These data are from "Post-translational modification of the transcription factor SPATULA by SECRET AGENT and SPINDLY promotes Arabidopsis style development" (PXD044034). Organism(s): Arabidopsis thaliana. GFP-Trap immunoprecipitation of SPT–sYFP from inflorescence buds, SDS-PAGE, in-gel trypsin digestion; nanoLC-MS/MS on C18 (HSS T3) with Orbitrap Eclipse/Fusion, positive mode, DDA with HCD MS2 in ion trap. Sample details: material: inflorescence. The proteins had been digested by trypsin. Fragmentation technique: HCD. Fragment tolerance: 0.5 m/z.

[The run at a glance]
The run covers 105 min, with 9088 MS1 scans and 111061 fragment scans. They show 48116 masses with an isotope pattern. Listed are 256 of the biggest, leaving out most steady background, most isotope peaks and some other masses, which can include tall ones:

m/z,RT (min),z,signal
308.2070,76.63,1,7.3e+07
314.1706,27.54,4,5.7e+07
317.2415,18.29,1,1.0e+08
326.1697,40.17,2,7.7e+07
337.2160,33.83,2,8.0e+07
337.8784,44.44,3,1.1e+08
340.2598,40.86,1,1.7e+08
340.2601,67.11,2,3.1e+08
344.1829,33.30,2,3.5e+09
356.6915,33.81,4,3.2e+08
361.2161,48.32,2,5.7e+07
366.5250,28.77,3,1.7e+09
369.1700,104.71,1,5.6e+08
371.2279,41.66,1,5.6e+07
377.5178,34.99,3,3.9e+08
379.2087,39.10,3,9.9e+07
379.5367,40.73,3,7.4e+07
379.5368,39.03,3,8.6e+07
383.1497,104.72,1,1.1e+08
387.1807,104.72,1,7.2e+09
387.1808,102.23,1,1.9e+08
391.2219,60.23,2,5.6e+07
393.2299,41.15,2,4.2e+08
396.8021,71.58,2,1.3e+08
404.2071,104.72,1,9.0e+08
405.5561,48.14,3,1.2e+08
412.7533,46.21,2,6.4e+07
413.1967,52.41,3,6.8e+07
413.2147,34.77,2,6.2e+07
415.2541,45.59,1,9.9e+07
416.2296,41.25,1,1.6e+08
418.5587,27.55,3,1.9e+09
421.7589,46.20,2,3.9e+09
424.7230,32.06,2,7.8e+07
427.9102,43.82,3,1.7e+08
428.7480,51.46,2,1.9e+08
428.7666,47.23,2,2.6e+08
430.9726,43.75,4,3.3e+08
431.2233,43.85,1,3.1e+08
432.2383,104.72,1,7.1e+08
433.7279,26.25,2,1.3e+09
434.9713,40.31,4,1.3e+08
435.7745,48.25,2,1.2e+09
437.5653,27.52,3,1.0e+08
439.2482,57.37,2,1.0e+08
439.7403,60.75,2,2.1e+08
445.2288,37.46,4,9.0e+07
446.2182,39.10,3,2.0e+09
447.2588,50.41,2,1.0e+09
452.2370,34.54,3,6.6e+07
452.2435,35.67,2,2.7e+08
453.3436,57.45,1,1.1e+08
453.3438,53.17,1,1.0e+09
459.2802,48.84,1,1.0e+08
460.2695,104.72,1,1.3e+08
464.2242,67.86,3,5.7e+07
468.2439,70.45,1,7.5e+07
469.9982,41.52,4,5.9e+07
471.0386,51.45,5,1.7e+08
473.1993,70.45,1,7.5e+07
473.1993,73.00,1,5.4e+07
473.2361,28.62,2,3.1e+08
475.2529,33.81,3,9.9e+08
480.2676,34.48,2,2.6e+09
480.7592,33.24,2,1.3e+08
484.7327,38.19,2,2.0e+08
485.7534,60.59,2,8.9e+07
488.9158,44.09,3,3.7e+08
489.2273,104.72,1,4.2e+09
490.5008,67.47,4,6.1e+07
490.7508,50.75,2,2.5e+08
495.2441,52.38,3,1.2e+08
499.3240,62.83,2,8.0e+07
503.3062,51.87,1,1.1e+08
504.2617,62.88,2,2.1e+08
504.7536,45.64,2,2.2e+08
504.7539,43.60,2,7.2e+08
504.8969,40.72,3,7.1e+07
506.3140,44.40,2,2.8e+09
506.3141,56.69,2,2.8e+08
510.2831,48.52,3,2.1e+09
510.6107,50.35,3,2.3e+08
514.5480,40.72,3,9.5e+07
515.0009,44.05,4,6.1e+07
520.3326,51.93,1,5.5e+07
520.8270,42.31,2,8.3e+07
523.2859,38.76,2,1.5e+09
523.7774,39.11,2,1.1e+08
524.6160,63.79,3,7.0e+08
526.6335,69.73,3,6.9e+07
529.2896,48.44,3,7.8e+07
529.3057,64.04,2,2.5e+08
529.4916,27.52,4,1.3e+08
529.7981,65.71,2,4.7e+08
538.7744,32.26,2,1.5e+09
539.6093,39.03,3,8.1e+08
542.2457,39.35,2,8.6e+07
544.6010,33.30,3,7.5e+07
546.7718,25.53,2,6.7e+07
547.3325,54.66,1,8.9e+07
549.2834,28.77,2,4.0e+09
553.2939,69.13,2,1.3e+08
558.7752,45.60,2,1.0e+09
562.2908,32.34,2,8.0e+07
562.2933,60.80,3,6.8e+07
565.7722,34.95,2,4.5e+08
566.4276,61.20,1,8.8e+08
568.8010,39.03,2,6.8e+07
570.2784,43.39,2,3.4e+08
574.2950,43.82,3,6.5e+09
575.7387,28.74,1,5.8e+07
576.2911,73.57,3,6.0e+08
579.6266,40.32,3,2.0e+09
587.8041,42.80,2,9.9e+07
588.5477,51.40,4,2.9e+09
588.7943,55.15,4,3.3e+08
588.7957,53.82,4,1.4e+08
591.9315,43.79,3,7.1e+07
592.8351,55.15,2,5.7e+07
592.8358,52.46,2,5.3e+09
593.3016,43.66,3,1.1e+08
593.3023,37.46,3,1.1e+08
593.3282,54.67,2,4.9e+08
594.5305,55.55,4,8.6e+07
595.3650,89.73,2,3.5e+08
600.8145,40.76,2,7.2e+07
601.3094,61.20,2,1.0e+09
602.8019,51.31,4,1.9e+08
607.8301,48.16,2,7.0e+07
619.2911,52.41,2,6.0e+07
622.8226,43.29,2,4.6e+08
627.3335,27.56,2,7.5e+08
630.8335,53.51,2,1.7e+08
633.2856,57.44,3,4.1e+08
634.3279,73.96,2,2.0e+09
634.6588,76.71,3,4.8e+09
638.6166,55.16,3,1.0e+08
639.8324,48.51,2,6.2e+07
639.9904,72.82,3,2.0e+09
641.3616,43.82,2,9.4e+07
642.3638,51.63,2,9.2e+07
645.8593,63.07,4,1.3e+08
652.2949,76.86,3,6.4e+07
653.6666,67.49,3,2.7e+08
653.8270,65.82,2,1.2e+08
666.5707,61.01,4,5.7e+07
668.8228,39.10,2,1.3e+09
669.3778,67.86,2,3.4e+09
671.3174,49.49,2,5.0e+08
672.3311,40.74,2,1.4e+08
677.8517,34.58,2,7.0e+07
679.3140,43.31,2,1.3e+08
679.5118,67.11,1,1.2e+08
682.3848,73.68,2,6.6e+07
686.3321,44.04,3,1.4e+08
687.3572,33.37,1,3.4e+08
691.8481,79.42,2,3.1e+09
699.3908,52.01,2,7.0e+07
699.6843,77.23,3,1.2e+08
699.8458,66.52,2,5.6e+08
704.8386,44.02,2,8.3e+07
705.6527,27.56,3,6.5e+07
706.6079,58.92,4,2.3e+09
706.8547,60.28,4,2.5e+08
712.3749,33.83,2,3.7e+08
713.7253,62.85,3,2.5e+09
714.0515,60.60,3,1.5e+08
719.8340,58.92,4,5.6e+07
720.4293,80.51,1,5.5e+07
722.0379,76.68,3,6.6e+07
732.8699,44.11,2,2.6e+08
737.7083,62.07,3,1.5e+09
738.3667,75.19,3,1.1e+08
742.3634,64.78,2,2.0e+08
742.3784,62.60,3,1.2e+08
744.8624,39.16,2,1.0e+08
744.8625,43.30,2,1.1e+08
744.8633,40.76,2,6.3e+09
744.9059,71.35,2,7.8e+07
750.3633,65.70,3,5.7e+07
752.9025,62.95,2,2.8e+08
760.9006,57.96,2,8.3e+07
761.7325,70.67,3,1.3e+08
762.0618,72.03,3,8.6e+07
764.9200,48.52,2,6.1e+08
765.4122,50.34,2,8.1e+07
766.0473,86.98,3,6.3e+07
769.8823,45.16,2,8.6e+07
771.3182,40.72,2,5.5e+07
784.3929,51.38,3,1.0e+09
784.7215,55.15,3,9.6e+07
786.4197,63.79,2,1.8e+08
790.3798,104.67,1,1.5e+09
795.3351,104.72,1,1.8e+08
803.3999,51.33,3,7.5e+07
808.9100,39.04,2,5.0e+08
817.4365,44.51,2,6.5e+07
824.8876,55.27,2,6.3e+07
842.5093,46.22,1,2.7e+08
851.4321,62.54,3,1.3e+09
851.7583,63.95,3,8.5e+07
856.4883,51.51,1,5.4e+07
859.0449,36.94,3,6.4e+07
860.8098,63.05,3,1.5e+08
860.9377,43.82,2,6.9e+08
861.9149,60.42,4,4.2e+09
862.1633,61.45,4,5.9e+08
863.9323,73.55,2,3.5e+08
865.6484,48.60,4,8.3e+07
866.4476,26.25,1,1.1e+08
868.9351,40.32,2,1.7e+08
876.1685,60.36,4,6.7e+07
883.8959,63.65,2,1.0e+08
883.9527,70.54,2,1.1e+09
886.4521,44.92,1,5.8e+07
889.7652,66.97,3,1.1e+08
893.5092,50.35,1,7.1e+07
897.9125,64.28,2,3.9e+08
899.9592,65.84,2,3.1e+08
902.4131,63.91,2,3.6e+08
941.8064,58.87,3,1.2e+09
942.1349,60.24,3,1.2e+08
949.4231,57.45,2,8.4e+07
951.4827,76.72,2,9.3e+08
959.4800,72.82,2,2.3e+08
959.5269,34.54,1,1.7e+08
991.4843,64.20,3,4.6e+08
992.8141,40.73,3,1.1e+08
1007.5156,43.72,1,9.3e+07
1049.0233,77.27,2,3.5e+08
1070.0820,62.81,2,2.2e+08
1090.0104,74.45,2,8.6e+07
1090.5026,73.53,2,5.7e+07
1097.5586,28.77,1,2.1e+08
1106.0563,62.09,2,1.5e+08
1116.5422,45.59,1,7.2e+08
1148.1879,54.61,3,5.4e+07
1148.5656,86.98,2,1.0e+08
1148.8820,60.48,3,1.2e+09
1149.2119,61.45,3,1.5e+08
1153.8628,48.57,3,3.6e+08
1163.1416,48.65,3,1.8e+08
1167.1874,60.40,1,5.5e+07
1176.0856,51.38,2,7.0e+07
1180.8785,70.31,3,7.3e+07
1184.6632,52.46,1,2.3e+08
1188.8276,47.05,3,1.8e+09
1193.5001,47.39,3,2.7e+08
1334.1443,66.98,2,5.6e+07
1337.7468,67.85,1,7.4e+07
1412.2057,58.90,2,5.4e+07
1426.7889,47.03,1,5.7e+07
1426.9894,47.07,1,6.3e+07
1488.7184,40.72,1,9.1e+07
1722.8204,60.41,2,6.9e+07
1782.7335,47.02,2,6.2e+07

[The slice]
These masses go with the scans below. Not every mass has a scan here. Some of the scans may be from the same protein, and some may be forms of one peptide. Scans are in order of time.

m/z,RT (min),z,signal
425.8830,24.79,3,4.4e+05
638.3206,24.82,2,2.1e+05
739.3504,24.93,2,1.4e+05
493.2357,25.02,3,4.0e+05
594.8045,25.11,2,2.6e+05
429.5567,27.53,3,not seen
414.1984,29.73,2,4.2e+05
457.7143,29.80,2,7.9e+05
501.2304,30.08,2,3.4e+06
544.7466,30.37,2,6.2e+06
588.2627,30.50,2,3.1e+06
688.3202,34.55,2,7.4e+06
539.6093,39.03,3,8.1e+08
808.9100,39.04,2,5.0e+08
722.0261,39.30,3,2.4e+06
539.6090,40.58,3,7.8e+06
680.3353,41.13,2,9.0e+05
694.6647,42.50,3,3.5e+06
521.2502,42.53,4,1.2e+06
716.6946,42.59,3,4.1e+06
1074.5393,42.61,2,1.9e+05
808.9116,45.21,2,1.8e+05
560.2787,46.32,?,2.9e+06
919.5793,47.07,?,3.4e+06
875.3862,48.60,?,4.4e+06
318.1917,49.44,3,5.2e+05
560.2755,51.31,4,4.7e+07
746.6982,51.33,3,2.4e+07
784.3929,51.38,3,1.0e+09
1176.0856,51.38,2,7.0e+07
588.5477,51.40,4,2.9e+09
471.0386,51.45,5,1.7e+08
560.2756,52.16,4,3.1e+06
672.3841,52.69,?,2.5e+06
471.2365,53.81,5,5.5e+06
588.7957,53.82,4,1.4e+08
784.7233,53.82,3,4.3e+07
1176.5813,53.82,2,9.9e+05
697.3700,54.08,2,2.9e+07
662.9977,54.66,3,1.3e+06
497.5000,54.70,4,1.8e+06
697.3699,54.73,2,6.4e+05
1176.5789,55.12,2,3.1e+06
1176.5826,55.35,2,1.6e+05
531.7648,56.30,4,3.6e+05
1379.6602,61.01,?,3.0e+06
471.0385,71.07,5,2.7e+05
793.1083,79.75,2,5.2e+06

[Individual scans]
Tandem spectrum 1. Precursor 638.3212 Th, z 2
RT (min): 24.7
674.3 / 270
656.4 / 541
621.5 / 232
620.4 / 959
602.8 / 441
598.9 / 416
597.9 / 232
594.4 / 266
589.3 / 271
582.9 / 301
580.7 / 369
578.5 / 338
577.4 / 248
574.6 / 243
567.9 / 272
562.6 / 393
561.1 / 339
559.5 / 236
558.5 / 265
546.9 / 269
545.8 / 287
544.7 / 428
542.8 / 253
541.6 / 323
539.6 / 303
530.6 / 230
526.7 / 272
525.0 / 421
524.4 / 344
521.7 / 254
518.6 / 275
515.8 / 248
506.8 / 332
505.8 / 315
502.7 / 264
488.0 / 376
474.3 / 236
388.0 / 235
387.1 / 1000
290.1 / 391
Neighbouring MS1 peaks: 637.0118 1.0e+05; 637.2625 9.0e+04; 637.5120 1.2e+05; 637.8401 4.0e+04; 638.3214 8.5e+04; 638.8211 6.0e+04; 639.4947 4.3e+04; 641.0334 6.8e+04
Best hit: INHHLHHPPSS, probability 0.95
Assignments:
y(3) 290.1
y(4) 387.1
y(4) 13C 388.0
a(4) 474.3
y(5) 524.4

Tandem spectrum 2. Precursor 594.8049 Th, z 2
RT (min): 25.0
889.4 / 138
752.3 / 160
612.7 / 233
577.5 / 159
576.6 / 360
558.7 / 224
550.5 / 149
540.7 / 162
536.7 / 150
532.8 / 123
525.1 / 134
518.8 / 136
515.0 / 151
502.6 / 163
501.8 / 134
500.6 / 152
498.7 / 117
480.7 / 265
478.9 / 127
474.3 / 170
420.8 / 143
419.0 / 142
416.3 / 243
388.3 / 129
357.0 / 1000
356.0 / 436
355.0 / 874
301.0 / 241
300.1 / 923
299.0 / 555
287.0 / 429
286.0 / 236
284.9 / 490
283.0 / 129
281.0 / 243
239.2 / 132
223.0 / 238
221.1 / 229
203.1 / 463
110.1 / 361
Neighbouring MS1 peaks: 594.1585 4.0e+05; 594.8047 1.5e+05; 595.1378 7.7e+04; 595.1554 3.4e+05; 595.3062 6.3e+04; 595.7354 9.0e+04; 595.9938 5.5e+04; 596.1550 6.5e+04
Best hit: INHHLHHPPS, probability 0.35; else anything else, probability 0.65
Assignments:
H immonium 110.1
y(2) 203.1
y(3) 300.1
a(4) 474.3
b(6) 752.3
b(7) 889.4

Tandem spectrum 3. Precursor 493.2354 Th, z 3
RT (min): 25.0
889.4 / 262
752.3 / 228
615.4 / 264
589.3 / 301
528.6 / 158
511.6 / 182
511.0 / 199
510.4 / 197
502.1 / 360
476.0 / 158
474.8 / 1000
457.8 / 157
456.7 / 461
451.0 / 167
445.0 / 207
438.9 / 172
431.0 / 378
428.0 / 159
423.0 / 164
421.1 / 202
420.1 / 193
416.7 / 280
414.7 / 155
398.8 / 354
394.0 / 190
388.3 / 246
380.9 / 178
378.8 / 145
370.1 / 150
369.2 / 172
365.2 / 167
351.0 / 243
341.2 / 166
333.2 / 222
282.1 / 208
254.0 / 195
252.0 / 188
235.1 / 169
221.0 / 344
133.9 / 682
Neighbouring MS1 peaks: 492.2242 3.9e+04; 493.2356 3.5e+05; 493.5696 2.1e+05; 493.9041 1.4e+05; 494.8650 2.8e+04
Best hit: INHHLHHPPSSSD, probability 0.99
Assignments:
y(1) 133.9
y(2) 221.0
b(3) 365.2
b(11)³⁺ 420.1
b(4) 502.1
y(6) 589.3
b(5) 615.4
b(6) 752.3
b(7) 889.4

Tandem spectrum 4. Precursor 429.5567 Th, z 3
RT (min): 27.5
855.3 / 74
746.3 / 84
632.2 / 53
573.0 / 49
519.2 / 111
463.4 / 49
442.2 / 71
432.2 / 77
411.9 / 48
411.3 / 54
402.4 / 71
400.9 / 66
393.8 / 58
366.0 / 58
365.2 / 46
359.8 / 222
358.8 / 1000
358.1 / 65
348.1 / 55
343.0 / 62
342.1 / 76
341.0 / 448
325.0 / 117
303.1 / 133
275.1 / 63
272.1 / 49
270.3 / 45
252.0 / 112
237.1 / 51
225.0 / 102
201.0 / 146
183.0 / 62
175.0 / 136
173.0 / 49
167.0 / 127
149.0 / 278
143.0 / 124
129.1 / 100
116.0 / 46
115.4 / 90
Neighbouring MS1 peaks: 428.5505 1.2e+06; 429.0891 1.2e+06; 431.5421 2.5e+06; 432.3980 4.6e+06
Best hit: no reliable match

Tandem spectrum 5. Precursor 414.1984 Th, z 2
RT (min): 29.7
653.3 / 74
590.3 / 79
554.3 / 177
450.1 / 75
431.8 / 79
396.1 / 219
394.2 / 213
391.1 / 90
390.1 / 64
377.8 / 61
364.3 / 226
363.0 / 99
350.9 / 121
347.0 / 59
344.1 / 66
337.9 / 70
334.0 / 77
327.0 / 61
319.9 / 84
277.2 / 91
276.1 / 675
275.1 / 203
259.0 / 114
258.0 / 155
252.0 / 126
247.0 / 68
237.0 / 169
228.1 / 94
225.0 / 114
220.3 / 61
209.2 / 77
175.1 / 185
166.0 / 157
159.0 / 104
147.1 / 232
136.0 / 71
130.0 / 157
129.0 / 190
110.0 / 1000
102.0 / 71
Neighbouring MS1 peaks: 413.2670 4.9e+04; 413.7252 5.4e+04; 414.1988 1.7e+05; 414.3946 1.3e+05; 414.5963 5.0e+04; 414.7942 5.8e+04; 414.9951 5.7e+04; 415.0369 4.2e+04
Best hit: SSVYDTR, probability 0.99
Assignments:
Y immonium 136.0
a(2) 147.1
y(1) or b(2) 175.1
y(2) 276.1
y(3) 391.1
y(4) 554.3

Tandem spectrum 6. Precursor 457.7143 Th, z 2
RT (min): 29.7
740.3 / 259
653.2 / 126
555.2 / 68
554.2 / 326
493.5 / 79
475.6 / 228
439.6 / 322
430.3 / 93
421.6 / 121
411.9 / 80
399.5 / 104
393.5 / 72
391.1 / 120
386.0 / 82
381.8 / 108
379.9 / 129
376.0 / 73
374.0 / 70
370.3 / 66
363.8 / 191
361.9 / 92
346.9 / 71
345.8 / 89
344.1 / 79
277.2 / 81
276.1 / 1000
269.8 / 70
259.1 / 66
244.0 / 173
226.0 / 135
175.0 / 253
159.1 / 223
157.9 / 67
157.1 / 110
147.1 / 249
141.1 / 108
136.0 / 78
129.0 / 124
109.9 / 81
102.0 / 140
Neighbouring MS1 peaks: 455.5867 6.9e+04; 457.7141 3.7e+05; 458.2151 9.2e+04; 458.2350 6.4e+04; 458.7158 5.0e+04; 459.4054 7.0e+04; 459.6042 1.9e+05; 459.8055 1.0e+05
Compared with scan 5, this peptide measures about 87.03 Da heavier. Recurring here: scan 5's y(2), y(3) and y(4).
Best hit: SSSVYDTR, probability 0.99
Assignments:
Y immonium 136.0
a(2) 147.1
y(1)-H2O or b(2)-H2O 157.1
b(2) or y(1) 175.0
b(3)-H2O 244.0
y(2)-NH3 259.1
y(2) 276.1
b(4)-NH3 344.1
y(3) 391.1
y(4) 554.2
y(4) 13C 555.2
y(5) 653.2
y(6) or b(7) 740.3

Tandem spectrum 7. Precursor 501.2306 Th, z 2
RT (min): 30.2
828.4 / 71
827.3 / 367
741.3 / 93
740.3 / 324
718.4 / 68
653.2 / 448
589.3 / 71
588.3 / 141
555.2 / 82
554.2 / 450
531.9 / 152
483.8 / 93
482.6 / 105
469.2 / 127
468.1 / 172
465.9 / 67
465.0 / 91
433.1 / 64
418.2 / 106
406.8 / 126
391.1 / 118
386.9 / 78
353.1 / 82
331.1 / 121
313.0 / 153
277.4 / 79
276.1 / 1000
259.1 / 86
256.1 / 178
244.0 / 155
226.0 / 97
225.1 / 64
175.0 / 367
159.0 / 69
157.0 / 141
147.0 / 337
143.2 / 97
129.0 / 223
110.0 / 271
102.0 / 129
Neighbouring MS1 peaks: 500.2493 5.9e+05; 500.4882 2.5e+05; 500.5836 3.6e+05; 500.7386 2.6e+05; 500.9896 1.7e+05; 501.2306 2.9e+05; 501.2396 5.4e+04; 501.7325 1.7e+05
Relative to scan 6, this peptide measures about 87.03 Da heavier. Shared peaks include scan 6's y(2), y(3), y(4) and y(5).
Best hit: SSSSVYDTR, probability 0.99
Assignments:
a(2) 147.0
b(2)-H2O 157.0
y(1) or b(2) 175.0
b(3)-H2O 244.0
y(2)-NH3 259.1
y(2) 276.1
y(4)²⁺ 277.4
b(4)-H2O 331.1
y(3) 391.1
y(4) 554.2
y(4) 13C 555.2
y(5) 653.2
y(6) 740.3
y(6) 13C 741.3
y(7) 827.3
y(7) 13C 828.4

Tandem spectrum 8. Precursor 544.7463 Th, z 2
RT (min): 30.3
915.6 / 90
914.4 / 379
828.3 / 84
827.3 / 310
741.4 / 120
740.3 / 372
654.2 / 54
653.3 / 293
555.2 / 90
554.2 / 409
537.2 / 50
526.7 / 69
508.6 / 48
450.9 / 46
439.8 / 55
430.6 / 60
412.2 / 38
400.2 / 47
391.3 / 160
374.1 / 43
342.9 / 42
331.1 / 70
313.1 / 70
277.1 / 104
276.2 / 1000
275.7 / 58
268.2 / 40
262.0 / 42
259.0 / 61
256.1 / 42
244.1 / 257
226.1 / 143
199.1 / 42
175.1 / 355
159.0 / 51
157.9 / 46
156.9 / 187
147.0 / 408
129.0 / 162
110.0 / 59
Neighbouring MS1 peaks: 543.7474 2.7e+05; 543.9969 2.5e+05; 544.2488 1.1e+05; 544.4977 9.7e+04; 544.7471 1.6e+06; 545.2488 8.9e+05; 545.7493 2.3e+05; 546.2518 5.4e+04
Against scan 7, this peptide measures about 87.03 Da heavier. Recurring here: scan 7's y(2), y(3), y(4), y(5), y(6) and y(7).
Best hit: SSSSSVYDTR, probability 0.99
Assignments:
a(2) 147.0
b(2)-H2O 156.9
y(1) or b(2) 175.1
b(3)-H2O 244.1
y(2)-NH3 259.0
b(3) 262.0
y(2) 276.2
b(4)-H2O 331.1
y(3)-NH3 374.1
y(3) 391.3
y(4)-NH3 537.2
y(4) 554.2
y(4) 13C 555.2
y(5) 653.3
y(5) 13C 654.2
y(6) 740.3
y(6) 13C 741.4
y(7) 827.3
y(7) 13C 828.3
y(8) 914.4
y(8) 13C 915.6

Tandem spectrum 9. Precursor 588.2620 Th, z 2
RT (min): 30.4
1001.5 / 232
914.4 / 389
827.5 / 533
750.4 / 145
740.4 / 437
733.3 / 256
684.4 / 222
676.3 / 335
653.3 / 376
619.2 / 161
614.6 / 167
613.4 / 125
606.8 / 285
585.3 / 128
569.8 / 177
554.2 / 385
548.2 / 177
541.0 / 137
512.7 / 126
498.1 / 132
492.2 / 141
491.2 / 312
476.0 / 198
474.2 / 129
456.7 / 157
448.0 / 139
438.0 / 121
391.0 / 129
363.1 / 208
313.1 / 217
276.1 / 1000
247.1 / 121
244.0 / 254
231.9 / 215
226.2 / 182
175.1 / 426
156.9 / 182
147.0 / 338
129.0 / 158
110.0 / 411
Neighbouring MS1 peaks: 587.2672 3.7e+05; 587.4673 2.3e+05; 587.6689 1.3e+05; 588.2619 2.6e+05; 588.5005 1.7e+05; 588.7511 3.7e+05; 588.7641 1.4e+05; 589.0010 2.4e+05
Compared with scan 8, this peptide measures about 87.03 Da heavier. The peaks in common include scan 8's y(2), y(4), y(5), y(6), y(7) and y(8).
Best hit: SSSSSSVYDTR, probability 0.99
Assignments:
a(2) 147.0
y(1) or b(2) 175.1
y(2) 276.1
y(4) 554.2
y(5) 653.3
y(6) 740.4
y(7) 827.5
y(8) 914.4
y(9) 1001.5

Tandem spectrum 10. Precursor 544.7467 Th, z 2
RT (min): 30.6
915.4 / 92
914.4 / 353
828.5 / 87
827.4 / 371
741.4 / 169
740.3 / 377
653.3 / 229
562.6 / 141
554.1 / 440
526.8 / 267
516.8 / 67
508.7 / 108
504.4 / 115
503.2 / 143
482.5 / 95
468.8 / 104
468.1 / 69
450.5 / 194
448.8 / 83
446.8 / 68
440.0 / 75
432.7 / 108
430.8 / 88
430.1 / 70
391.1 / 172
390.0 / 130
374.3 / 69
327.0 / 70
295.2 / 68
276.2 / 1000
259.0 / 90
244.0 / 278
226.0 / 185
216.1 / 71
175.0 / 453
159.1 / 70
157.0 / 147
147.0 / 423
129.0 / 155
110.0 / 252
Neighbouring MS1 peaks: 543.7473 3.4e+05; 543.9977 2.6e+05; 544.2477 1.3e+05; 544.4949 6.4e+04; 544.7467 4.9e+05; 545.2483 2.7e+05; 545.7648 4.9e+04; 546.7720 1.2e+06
Same precursor as scan 8 and at about the same time. Recurring here: scan 8's y(2), y(3), y(4), y(5), y(6), y(7) and y(8).
Best hit: SSSSSVYDTR, probability 0.99
Assignments:
a(2) 147.0
b(2)-H2O 157.0
y(1) or b(2) 175.0
b(3)-H2O 244.0
y(2)-NH3 259.0
y(2) 276.2
y(5)²⁺ 327.0
y(3) 391.1
y(8)-H2O²⁺ 448.8
y(4) 554.1
y(5) 653.3
y(6) 740.3
y(6) 13C 741.4
y(7) 827.4
y(7) 13C 828.5
y(8) 914.4
y(8) 13C 915.4

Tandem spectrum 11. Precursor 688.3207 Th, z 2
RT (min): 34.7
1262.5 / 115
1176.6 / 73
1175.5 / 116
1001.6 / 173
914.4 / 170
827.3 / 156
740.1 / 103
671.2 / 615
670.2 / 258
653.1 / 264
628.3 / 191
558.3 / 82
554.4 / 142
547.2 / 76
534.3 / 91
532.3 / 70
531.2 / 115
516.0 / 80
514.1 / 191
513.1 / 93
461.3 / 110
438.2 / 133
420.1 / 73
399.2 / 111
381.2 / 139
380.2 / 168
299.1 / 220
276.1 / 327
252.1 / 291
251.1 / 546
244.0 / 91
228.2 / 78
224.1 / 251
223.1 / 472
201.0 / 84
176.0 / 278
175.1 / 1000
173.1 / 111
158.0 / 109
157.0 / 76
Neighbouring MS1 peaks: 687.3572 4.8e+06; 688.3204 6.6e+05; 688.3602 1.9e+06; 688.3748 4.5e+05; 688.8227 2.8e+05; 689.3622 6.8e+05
Against scan 9, the neutral mass is about 200.12 Da heavier. Shared peaks include scan 9's y(2), y(7) and y(8).
Best hit: ISSSSSSSVYDTR, probability 0.99
Assignments:
y(1)-H2O 157.0
y(1)-NH3 158.0
a(2) 173.1
y(1) 175.1
b(2) 201.0
y(2) 276.1
b(6)-H2O 531.2
y(7) 827.3
y(8) 914.4
y(11) 1175.5
y(11) 13C 1176.6
y(12) 1262.5

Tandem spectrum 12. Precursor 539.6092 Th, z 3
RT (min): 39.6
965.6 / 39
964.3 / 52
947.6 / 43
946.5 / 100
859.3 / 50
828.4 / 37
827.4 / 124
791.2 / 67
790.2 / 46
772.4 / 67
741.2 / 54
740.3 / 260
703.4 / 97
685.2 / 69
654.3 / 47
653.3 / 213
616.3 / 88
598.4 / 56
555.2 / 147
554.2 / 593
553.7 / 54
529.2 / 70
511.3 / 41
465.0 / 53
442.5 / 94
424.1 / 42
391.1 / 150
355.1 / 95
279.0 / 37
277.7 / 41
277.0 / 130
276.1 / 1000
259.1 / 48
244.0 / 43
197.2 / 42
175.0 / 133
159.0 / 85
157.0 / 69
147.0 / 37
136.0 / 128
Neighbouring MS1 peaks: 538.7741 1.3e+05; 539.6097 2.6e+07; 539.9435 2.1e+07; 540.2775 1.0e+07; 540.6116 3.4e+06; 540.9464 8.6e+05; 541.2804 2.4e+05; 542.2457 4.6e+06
Relative to scan 11, this peptide measures about 241.18 Da heavier. The peaks in common include scan 11's y(1), y(2) and y(7).
Best hit: KLISSSSSSSVYDTR, probability 0.99
Assignments:
Y immonium 136.0
y(1)-H2O 157.0
y(1) 175.0
y(2)-NH3 259.1
y(2) 276.1
y(4)²⁺ 277.7
b(3) 355.1
y(3) 391.1
b(5)-H2O 511.3
b(5) 529.2
y(4) 554.2
y(4) 13C 555.2
b(6)-H2O 598.4
b(6) 616.3
y(5) 653.3
y(5) 13C 654.3
b(7) 703.4
y(6) 740.3
y(6) 13C 741.2
b(8)-H2O 772.4
b(8) 790.2
y(7) 827.4
y(7) 13C 828.4
b(10)-H2O 946.5
b(10)-H2O 13C 947.6

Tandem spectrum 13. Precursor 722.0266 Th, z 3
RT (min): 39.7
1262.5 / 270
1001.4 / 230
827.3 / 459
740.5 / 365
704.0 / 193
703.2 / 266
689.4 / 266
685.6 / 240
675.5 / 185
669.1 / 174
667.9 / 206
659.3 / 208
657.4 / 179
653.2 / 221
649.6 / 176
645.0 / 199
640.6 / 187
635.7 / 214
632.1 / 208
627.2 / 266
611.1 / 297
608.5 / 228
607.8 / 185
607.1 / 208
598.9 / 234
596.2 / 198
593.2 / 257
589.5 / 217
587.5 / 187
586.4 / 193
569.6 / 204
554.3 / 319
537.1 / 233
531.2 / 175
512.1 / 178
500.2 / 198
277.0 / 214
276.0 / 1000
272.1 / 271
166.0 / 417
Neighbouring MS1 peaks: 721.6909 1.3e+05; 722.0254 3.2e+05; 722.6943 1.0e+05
Best hit: VM[Oxidation]GDKKLISSSSSSSVYDTR with an M+1 precursor, probability 0.90
Assignments:
y(2) 276.0
y(4) 554.3
y(12)²⁺ 632.1
y(5) 653.2
b(6)-H2O 657.4
y(6) 740.5
y(7) 827.3
y(9) 1001.4
y(12) 1262.5

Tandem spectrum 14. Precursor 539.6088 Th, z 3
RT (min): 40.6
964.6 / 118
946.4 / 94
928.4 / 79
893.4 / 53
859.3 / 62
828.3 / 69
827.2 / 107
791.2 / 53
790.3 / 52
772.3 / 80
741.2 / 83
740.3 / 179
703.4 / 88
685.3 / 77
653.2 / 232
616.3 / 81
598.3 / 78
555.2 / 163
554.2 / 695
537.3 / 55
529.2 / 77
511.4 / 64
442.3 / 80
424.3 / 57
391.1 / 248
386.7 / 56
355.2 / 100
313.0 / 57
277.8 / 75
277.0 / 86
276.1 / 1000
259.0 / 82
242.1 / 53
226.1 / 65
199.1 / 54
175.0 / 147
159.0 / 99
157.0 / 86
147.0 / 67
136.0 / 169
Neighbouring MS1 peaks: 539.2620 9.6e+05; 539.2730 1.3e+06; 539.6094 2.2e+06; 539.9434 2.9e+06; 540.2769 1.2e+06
The same precursor as scan 12. The peaks in common include scan 12's b(8), y(1), y(2), y(3), y(4), y(5), y(6) and y(7).
Best hit: KLISSSSSSSVYDTR, probability 0.99
Assignments:
Y immonium 136.0
y(1)-H2O 157.0
y(1) 175.0
b(2) 242.1
y(2)-NH3 259.0
y(2) 276.1
b(3) 355.2
b(8)-H2O²⁺ 386.7
y(3) 391.1
b(4)-H2O 424.3
b(4) 442.3
b(5) 529.2
y(4) 554.2
y(4) 13C 555.2
b(6)-H2O 598.3
b(6) 616.3
y(5) 653.2
b(7)-H2O 685.3
b(7) 703.4
y(6) 740.3
y(6) 13C 741.2
b(8)-H2O 772.3
b(8) 790.3
y(7) 827.2
y(7) 13C 828.3
b(9)-H2O 859.3
b(10)-H2O 946.4
b(10) 964.6

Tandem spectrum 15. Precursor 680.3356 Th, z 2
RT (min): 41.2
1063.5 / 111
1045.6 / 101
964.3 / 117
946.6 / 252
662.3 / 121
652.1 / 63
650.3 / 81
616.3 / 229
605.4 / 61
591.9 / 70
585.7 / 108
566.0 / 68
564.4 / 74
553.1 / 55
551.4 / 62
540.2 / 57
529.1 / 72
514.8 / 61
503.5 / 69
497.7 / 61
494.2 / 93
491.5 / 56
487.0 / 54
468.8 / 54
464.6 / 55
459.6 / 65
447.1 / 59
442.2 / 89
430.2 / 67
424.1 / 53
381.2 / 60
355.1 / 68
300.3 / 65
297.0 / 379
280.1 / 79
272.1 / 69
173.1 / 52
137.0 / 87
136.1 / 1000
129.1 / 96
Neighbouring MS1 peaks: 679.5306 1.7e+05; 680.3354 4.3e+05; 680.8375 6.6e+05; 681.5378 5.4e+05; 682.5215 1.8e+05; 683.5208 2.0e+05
Compared with scan 14, the neutral mass is about 257.15 Da lighter. Shared peaks include that scan's b(3), b(4), b(5), b(6) and b(10). Moved by the same mass: scan 14's y(4) to 297.0 (y(2) here).
Best hit: KLISSSSSSSVYD, probability 0.99
Assignments:
Y immonium 136.1
y(2) 297.0
b(3) 355.1
b(4)-H2O 424.1
b(4) 442.2
b(5) 529.1
y(5)-NH3 553.1
b(6) 616.3
b(10) 964.3
b(11) 1063.5

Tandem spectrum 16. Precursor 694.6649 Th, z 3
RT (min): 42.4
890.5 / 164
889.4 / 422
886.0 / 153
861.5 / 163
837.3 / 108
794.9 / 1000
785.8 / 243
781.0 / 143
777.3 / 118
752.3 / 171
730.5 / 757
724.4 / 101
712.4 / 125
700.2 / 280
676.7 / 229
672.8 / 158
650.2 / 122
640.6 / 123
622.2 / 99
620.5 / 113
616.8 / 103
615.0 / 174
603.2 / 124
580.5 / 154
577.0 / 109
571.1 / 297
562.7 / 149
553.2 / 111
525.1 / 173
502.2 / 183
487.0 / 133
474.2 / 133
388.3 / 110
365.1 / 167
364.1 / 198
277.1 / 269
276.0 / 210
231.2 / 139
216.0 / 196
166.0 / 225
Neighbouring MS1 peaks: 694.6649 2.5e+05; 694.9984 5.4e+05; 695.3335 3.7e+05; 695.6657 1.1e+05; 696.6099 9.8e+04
Relative to scan 3, this peptide measures about 604.29 Da heavier. The peaks in common include that scan's b(4), b(6) and b(7).
Best hit: INHHLHHPPSSSDEISQF, probability 0.99
Assignments:
y(1) 166.0
y(2)-H2O 276.0
y(2)-NH3 277.1
y(3)-NH3 364.1
a(4) 474.2
b(4) 502.2
b(11)-H2O²⁺ 620.5
b(12)²⁺ 672.8
a(6) 724.4
b(13)²⁺ 730.5
b(6) 752.3
b(14)-H2O²⁺ 785.8
b(14)²⁺ 794.9
b(16)-H2O²⁺ 886.0
b(7) 889.4
b(7) 13C 890.5

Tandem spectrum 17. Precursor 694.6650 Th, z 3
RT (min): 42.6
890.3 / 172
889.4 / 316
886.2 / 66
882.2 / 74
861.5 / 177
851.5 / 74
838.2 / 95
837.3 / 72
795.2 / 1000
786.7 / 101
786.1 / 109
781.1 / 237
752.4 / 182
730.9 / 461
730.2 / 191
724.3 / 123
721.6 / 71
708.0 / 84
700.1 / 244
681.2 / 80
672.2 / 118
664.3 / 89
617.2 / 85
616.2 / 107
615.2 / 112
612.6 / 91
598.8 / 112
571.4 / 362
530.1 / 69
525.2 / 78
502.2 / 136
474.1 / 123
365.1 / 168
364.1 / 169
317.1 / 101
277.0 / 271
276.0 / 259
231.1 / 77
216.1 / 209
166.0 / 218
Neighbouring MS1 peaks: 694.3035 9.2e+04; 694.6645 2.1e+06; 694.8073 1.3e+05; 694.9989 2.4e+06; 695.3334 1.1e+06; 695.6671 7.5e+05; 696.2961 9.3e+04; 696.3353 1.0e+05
Same precursor as scan 16 and at about the same time. Shared peaks include that scan's b(4), b(6), b(7), b(13)²⁺, b(14)²⁺ and y(1).
Best hit: INHHLHHPPSSSDEISQF, probability 0.99
Assignments:
y(1) 166.0
y(3)-NH3 364.1
b(4) 502.2
b(5) 615.2
b(12)-NH3²⁺ or b(12)-H2O²⁺ 664.3
a(6) 724.3
b(13)²⁺ 730.2
b(6) 752.4
b(14)²⁺ 795.2
b(15)²⁺ 851.5
b(7) 889.4
b(7) 13C 890.3

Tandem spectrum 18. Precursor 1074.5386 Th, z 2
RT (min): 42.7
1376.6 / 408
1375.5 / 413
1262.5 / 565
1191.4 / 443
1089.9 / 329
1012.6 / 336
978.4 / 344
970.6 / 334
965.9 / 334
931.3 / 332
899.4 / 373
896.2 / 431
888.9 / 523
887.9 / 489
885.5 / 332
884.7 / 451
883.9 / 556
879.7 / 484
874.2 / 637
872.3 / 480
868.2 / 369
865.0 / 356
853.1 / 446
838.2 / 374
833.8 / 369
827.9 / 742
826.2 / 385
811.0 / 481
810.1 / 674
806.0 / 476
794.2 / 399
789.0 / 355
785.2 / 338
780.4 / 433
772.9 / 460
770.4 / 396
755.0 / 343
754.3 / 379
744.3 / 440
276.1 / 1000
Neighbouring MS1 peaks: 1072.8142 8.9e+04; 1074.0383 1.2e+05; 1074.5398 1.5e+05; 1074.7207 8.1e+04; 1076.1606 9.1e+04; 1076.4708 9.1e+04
Best hit: VMGDKKLISSSSSSSVYDTR with an M+1 precursor, probability 0.60; else anything else, probability 0.40
Assignments:
y(2) 276.1
b(7)-H2O 754.3
y(12) 1262.5
y(13) 1375.5
y(13) 13C 1376.6

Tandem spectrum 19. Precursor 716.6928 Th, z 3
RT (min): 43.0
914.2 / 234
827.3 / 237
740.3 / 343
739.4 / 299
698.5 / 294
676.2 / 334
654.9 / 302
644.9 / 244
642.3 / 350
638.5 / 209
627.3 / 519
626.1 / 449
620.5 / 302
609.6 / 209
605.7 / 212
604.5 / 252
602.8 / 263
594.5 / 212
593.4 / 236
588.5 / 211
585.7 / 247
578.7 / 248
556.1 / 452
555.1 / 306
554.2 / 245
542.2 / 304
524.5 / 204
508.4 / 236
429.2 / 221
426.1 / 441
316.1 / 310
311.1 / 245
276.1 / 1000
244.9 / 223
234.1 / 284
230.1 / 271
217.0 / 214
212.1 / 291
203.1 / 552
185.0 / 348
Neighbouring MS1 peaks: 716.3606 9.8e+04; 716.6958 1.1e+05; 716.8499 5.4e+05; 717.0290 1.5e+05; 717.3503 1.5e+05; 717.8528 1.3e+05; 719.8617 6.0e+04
Best hit: VMGDKKLISSSSSSSVYDTR with an M+1 precursor, probability 0.90
Assignments:
a(2) 203.1
y(2) 276.1
y(4) 554.2
y(11)²⁺ 588.5
b(6)-NH3 642.3
y(6) 740.3
y(7) 827.3
y(8) 914.2

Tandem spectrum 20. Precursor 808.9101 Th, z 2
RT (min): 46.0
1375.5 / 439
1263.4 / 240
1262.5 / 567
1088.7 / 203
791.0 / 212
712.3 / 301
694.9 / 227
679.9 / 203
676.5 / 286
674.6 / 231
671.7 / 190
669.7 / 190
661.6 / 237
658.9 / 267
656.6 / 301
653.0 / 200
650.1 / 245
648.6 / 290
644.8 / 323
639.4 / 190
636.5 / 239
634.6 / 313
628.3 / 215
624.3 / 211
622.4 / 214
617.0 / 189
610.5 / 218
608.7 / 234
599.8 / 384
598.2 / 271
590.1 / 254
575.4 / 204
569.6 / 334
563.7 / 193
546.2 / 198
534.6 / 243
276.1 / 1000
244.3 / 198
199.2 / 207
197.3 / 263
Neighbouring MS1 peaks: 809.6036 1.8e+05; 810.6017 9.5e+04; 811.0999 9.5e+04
Best hit: KLISSSSSSSVYDTR, probability 0.90
Assignments:
y(2) 276.1
b(6)-H2O 598.2
y(10) 1088.7
y(12) 1262.5
y(12) 13C 1263.4
y(13) 1375.5

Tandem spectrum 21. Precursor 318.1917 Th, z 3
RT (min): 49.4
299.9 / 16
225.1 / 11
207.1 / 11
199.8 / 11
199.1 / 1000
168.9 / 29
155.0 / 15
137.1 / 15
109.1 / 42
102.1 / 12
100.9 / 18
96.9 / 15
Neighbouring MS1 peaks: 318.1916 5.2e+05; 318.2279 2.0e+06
Best hit: TPVVKHGSK, probability 0.60; else anything else, probability 0.40
Assignments:
b(2) or b(4)²⁺ 199.1

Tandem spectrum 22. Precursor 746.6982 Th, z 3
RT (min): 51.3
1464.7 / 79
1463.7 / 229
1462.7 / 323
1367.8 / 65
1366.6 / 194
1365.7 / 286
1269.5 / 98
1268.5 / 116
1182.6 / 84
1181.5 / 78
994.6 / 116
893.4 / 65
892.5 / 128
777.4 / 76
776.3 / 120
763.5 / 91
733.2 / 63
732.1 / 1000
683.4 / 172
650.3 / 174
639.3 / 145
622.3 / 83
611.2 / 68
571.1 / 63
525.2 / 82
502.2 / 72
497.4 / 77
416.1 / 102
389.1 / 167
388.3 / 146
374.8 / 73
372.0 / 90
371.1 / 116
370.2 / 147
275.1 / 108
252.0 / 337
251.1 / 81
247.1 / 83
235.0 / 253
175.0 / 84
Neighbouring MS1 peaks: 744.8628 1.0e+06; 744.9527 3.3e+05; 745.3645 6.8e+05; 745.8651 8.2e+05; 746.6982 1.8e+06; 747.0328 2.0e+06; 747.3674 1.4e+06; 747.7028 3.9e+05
Best hit: NHHLHHPPSSSDEISQFLR, probability 0.99
Assignments:
y(1) 175.0
b(2)-NH3 235.0
b(2) 252.0
b(3) 389.1
b(4) 502.2
b(5)-NH3 622.3
b(5) 639.3
y(5) 650.3
y(12)²⁺ 683.4
y(13)²⁺ 732.1
y(6) 763.5
b(6) 776.3
b(6) 13C 777.4
y(7) 892.5
y(10) 1181.5
y(11) 1268.5
y(11) 13C 1269.5
y(12) 1365.7
y(12) 13C 1366.6
y(13) 1462.7
y(13) 13C 1463.7

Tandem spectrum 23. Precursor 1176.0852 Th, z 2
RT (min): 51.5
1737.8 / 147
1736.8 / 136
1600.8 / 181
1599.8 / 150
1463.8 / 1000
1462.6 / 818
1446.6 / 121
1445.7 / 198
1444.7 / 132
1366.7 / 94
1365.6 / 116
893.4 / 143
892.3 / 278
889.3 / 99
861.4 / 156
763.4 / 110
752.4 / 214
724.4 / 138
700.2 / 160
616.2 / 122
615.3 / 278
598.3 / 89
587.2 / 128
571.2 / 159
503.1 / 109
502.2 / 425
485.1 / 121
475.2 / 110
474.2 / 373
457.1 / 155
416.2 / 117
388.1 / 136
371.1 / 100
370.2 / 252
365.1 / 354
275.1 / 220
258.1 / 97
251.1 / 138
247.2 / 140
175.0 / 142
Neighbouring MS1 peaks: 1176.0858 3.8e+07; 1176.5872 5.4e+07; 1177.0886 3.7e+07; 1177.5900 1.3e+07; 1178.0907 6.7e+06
Relative to scan 22, the neutral mass is about 113.08 Da heavier. Shared peaks include scan 22's y(1), y(6), y(7), y(12) and y(13). Moved by the same mass: scan 22's b(2) to 365.1 (b(3) here), b(3) to 502.2 (b(4) here), b(4) to 615.3 (b(5) here), b(5) to 752.4 (b(6) here), b(6) to 889.3 (b(7) here).
Best hit: INHHLHHPPSSSDEISQFLR, probability 0.90
Assignments:
y(1) 175.0
b(3) 365.1
a(4) 474.2
b(4)-NH3 485.1
b(4) 502.2
b(4) 13C 503.1
a(5) 587.2
b(5)-NH3 598.3
b(5) 615.3
b(5) 13C 616.2
a(6) 724.4
b(6) 752.4
y(6) 763.4
a(7) 861.4
b(7) 889.3
y(7) 892.3
y(7) 13C 893.4
y(12) 1365.6
y(12) 13C 1366.7
y(13)-H2O 1444.7
y(13)-NH3 1445.7
y(13)-NH3 13C 1446.6
y(13) 1462.6
y(14) 1599.8
y(14) 13C 1600.8
y(15) 1736.8
y(15) 13C 1737.8

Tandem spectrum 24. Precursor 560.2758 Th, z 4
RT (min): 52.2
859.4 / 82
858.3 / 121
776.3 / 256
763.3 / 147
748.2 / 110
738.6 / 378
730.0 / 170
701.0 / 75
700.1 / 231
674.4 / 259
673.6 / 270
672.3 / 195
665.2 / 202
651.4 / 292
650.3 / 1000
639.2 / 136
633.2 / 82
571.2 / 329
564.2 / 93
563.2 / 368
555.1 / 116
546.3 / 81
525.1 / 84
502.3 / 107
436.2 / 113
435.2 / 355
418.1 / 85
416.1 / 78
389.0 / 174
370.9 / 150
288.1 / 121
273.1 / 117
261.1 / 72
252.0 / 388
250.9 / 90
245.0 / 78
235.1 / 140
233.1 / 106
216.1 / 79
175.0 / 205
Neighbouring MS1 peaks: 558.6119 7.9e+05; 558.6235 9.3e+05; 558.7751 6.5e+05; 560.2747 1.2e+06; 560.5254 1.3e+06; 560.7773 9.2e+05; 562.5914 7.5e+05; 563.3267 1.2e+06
The same neutral mass as scan 22, in a different charge state. Recurring here: scan 22's b(2), b(5), b(6), y(1), y(5) and y(6).
Best hit: NHHLHHPPSSSDEISQFLR, probability 0.99
Assignments:
y(1) 175.0
b(2)-NH3 235.1
b(2) 252.0
y(2) 288.1
b(3) or b(6)²⁺ 389.0
y(3)-NH3 418.1
y(3) 435.2
y(3) 13C 436.2
y(4) 563.2
y(4) 13C 564.2
y(5)-NH3 633.2
b(5) 639.2
y(5) 650.3
y(5) 13C 651.4
b(12)-NH3²⁺ or b(12)-H2O²⁺ 665.2
b(12)²⁺ 673.6
b(13)²⁺ 738.6
y(6) 763.3
b(6) 776.3

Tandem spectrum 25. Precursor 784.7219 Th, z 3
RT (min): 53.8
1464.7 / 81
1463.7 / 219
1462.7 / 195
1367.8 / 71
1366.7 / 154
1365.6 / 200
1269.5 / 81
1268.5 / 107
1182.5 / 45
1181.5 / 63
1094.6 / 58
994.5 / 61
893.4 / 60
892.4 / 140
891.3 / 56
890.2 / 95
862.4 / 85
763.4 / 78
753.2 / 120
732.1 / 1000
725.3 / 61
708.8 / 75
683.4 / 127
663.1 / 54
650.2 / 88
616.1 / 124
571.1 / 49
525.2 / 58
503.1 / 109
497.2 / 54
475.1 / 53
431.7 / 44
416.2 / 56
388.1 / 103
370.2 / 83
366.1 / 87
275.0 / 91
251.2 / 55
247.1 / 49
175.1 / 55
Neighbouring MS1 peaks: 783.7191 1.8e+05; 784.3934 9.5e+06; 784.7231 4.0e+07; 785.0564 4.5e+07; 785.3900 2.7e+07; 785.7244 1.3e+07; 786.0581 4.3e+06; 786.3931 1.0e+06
Relative to scan 23, the neutral mass is about 0.99 Da heavier. The peaks in common include that scan's y(1), y(6), y(7), y(12) and y(13).
Best hit: IN[Deamidated]HHLHHPPSSSDEISQFLR, probability 0.95
Assignments:
y(1) 175.1
b(3) 366.1
a(4) 475.1
b(4) 503.1
b(5) 616.1
y(5) 650.2
y(17)³⁺ 663.1
y(12)²⁺ 683.4
y(18)³⁺ 708.8
a(6) 725.3
y(13)²⁺ 732.1
b(6) 753.2
y(6) 763.4
a(7) 862.4
b(7) 890.2
b(7) 13C 891.3
y(7) 892.4
y(7) 13C 893.4
y(17)²⁺ 994.5
y(9) 1094.6
y(10) 1181.5
y(10) 13C 1182.5
y(11) 1268.5
y(11) 13C 1269.5
y(12) 1365.6
y(12) 13C 1366.7
y(13) 1462.7
y(13) 13C 1463.7

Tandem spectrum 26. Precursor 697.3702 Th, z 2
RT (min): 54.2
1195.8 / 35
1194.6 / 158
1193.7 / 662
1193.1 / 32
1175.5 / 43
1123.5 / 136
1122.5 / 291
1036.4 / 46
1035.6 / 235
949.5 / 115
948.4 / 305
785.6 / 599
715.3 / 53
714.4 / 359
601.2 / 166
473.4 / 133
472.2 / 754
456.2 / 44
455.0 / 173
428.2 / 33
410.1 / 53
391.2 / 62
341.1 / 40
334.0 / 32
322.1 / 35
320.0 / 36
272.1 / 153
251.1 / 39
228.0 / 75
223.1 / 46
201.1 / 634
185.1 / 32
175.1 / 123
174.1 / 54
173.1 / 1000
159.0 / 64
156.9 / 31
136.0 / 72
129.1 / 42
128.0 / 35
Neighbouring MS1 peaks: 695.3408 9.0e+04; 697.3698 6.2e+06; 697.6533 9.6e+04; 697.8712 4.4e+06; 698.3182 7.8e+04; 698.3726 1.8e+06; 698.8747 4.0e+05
Best hit: EEVPQPILESPR, probability 0.75; else anything else, probability 0.25
Assignments:
y(1)-H2O 156.9
y(1) 175.1
y(2) 272.1
b(4) 455.0
b(4) 13C 456.2
y(5) 601.2
y(6) 714.4
y(6) 13C 715.3
b(9) 1035.6
b(10) 1122.5
b(10) 13C 1123.5

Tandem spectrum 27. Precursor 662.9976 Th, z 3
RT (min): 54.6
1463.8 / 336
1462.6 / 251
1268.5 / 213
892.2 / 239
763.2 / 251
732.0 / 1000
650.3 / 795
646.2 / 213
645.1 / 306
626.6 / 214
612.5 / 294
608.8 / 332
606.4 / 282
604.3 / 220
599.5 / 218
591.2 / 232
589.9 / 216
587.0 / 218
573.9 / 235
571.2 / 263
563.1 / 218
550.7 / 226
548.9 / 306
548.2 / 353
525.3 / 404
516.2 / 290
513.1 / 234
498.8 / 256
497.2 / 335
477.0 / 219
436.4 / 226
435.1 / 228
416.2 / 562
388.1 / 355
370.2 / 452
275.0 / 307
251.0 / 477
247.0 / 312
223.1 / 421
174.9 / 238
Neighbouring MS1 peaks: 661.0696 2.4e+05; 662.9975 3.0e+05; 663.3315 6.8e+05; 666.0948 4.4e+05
Compared with scan 22, this peptide measures about 251.10 Da lighter. Shared peaks include scan 22's y(1), y(5), y(6), y(7), y(11), y(13) and y(13)²⁺. Shifted by that mass: that scan's b(4) to 251.0 (b(2) here), b(5) to 388.1 (b(3) here), b(6) to 525.3 (b(4) here).
Best hit: HLHHPPSSSDEISQFLR, probability 0.99
Assignments:
y(1) 174.9
a(2) 223.1
b(2) 251.0
b(3) 388.1
y(3) 435.1
b(4) 525.3
b(10)²⁺ or y(9)²⁺ 548.2
y(4) 563.1
y(10)²⁺ 591.2
b(11)²⁺ 612.5
y(5) 650.3
y(13)²⁺ 732.0
y(6) 763.2
y(7) 892.2
y(11) 1268.5
y(13) 1462.6

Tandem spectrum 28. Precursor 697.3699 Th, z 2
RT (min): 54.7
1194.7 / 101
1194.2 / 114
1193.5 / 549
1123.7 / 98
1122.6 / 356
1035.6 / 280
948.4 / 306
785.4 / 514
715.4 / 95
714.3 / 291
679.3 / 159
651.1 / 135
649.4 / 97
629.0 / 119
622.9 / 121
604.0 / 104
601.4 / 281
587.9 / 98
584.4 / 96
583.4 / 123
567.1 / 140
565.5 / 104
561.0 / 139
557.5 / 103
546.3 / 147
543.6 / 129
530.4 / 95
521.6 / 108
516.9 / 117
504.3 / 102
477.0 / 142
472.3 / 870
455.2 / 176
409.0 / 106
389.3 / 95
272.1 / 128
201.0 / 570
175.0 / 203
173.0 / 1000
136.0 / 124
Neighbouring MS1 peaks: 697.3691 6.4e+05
Best hit: EEVPQPILESPR, probability 0.80; else anything else, probability 0.20
Assignments:
y(1) 175.0
y(2) 272.1
b(4) 455.2
b(5) or y(5)-H2O 583.4
y(5) 601.4
y(6) 714.3
y(6) 13C 715.4
b(9) 1035.6
b(10) 1122.6
b(10) 13C 1123.7

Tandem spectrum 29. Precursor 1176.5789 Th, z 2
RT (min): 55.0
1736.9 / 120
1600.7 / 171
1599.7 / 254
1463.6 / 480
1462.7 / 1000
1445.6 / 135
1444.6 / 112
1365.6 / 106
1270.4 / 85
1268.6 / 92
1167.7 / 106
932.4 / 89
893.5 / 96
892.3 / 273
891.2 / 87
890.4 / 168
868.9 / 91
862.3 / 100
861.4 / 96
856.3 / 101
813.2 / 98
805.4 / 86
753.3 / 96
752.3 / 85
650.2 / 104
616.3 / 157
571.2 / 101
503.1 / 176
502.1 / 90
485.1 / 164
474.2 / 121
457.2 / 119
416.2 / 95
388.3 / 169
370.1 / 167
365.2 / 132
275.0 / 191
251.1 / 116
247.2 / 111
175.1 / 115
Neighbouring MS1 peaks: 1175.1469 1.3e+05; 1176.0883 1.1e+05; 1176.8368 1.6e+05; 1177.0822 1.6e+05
Same neutral mass as scan 25, at another charge. Recurring here: scan 25's b(6), b(7), y(1), y(5), y(7), y(11), y(12) and y(13).
Best hit: IN[Deamidated]HHLHHPPSSSDEISQFLR, probability 0.65; else anything else, probability 0.35
Assignments:
y(1) 175.1
b(4)-H2O 485.1
b(4) 503.1
b(5) 616.3
y(5) 650.2
b(6) 753.3
a(7) 862.3
y(15)²⁺ 868.9
b(7) 890.4
b(7) 13C 891.2
y(7) 892.3
y(7) 13C 893.5
precursor-H2O²⁺ 1167.7
y(11) 1268.6
y(12) 1365.6
y(13)-H2O 1444.6
y(13)-NH3 1445.6
y(13) 1462.7
y(13) 13C 1463.6
y(14) 1599.7
y(14) 13C 1600.7
y(15) 1736.9

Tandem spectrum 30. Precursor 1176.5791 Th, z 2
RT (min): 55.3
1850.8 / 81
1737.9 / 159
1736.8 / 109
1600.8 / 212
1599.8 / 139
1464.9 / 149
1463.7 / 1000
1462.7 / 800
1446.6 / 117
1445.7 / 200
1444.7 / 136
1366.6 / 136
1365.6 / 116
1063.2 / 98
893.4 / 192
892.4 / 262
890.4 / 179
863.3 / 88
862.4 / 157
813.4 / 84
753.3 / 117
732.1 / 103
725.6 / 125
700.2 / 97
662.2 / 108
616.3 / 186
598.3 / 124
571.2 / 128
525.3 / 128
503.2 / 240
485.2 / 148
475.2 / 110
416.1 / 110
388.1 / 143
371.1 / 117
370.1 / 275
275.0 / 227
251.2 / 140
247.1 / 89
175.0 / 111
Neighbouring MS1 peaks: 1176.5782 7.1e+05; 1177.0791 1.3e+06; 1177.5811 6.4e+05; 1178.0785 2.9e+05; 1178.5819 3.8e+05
The same neutral mass as scan 25, in a different charge state. The peaks in common include scan 25's b(5), b(6), b(7), y(1), y(7), y(12), y(13) and y(13)²⁺.
Best hit: IN[Deamidated]HHLHHPPSSSDEISQFLR, probability 0.80; else anything else, probability 0.20
Assignments:
y(1) 175.0
a(4) 475.2
b(4)-H2O 485.2
b(4) 503.2
b(5)-H2O 598.3
b(5) 616.3
y(13)²⁺ 732.1
b(6) 753.3
a(7) 862.4
b(7) 890.4
y(7) 892.4
y(7) 13C 893.4
y(12) 1365.6
y(13)-H2O 1444.7
y(13)-NH3 1445.7
y(13)-NH3 13C 1446.6
y(13) 1462.7
y(14) 1599.8
y(15) 1736.8

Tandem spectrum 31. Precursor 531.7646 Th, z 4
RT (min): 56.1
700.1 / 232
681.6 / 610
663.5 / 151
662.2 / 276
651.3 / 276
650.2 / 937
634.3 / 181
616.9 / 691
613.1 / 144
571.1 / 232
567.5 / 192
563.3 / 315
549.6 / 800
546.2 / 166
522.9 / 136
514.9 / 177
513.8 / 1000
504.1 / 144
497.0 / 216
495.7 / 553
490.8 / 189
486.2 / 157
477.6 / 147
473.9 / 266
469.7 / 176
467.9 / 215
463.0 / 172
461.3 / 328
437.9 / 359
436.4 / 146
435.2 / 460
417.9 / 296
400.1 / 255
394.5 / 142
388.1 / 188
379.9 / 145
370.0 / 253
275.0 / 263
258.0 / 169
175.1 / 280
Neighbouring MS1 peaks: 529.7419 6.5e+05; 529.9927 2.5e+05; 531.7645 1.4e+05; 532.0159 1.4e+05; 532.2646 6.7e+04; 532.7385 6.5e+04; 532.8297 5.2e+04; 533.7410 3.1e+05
Against scan 22, this peptide measures about 114.04 Da lighter. Recurring here: that scan's y(1) and y(5). Moved by the same mass: that scan's b(3) to 275.0 (b(2) here), b(4) to 388.1 (b(3) here), b(6) to 662.2 (b(5) here).
Best hit: HHLHHPPSSSDEISQFLR, probability 0.99
Assignments:
y(1) 175.1
b(2) 275.0
b(3) 388.1
y(3) 435.2
y(3) 13C 436.4
y(4)-NH3 546.2
y(4) 563.3
b(11)²⁺ 616.9
a(5) 634.3
y(5) 650.2
y(5) 13C 651.3
b(5) 662.2
b(12)²⁺ 681.6

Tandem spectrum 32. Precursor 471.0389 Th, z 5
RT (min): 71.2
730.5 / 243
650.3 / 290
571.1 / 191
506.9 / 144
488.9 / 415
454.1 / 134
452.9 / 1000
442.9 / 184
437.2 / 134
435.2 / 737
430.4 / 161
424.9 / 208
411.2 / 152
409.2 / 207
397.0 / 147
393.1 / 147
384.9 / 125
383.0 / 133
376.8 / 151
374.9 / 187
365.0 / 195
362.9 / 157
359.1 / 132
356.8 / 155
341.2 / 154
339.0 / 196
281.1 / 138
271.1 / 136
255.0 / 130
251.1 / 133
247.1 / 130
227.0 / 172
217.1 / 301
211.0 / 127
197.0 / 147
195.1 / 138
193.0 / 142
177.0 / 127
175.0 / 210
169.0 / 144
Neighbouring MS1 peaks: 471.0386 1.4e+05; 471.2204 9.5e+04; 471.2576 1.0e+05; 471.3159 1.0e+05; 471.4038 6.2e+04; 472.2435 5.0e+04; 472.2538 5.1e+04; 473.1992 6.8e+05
Against scan 24, this peptide measures about 113.08 Da heavier. Recurring here: that scan's y(1), y(3) and y(5). Shifted by that mass, divided by the ion's charge: that scan's b(2) to 365.0 (b(3) here), b(12)²⁺ to 730.5 (b(13)²⁺ here).
Best hit: INHHLHHPPSSSDEISQFLR, probability 0.55; else anything else, probability 0.45
Assignments:
y(1) 175.0
b(2)-NH3 211.0
y(2)-NH3 271.1
b(3) 365.0
b(6)²⁺ 376.8
y(3) 435.2
y(5) 650.3
b(13)²⁺ 730.5

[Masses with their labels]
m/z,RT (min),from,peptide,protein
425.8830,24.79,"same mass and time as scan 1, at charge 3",INHHLHHPPSS,SPT
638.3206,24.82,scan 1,INHHLHHPPSS,SPT
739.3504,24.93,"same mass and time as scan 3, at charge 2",INHHLHHPPSSSD,SPT
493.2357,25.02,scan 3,INHHLHHPPSSSD,SPT
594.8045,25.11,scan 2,INHHLHHPPS (only a guess),"SPT, if the peptide is right"
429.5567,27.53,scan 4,unlabelled,-
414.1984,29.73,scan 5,SSVYDTR,SPT
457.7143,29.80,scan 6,SSSVYDTR,SPT
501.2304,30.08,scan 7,SSSSVYDTR,SPT
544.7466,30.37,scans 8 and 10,SSSSSVYDTR,SPT
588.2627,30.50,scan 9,SSSSSSVYDTR,SPT
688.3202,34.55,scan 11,ISSSSSSSVYDTR,SPT
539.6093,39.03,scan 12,KLISSSSSSSVYDTR,SPT
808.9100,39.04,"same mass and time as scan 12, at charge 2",KLISSSSSSSVYDTR,SPT
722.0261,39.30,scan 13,VM[Oxidation]GDKKLISSSSSSSVYDTR with an M+1 precursor,SPT
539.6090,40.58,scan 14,KLISSSSSSSVYDTR,SPT
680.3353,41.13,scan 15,KLISSSSSSSVYD,SPT
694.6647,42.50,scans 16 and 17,INHHLHHPPSSSDEISQF,SPT
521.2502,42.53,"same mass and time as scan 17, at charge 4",INHHLHHPPSSSDEISQF,SPT
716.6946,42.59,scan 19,VMGDKKLISSSSSSSVYDTR with an M+1 precursor,SPT
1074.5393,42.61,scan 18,VMGDKKLISSSSSSSVYDTR with an M+1 precursor (uncertain),"SPT, if the peptide is right"
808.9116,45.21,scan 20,KLISSSSSSSVYDTR,SPT
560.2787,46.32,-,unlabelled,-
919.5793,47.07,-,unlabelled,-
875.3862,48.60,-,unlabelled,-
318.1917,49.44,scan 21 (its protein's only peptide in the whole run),TPVVKHGSK (uncertain),"OCEL domain-containing protein (Q9LU30), if the peptide is right (rests on one peptide)"
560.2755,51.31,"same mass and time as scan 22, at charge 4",NHHLHHPPSSSDEISQFLR,SPT
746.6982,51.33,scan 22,NHHLHHPPSSSDEISQFLR,SPT
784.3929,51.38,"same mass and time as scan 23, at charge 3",INHHLHHPPSSSDEISQFLR,SPT
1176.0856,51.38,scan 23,INHHLHHPPSSSDEISQFLR,SPT
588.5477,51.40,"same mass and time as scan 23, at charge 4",INHHLHHPPSSSDEISQFLR,SPT
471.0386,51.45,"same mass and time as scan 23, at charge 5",INHHLHHPPSSSDEISQFLR,SPT
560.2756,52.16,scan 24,NHHLHHPPSSSDEISQFLR,SPT
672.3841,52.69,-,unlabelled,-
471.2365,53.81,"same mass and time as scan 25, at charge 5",IN[Deamidated]HHLHHPPSSSDEISQFLR,SPT
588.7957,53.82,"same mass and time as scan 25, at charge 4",IN[Deamidated]HHLHHPPSSSDEISQFLR,SPT
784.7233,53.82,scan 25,IN[Deamidated]HHLHHPPSSSDEISQFLR,SPT
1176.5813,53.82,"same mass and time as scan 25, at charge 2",IN[Deamidated]HHLHHPPSSSDEISQFLR,SPT
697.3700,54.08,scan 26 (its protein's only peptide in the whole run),EEVPQPILESPR (uncertain),"T18F15.17, if the peptide is right (rests on one peptide)"
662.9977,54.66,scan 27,HLHHPPSSSDEISQFLR,SPT
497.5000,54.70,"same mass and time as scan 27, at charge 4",HLHHPPSSSDEISQFLR,SPT
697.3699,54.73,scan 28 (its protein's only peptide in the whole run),EEVPQPILESPR (uncertain),"T18F15.17, if the peptide is right (rests on one peptide)"
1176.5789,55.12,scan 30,IN[Deamidated]HHLHHPPSSSDEISQFLR (uncertain),"SPT, if the peptide is right"
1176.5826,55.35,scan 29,IN[Deamidated]HHLHHPPSSSDEISQFLR (uncertain),"SPT, if the peptide is right"
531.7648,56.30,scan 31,HHLHHPPSSSDEISQFLR,SPT
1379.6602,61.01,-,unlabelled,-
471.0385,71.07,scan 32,INHHLHHPPSSSDEISQFLR (uncertain),"SPT, if the peptide is right"
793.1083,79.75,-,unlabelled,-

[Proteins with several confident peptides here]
- Scans 1, 3, 5, 6, 7, 8, 9, 10, 11, 12, 13, 14, 15, 16, 17, 19, 20, 22, 23, 24, 25, 27 and 31: 16 peptides of Transcription factor SPATULA (SPT, Q9FUA4). These scans cover residues 15-54 of its 373 residues. Scans 2, 18, 29, 30 and 32 may belong here too.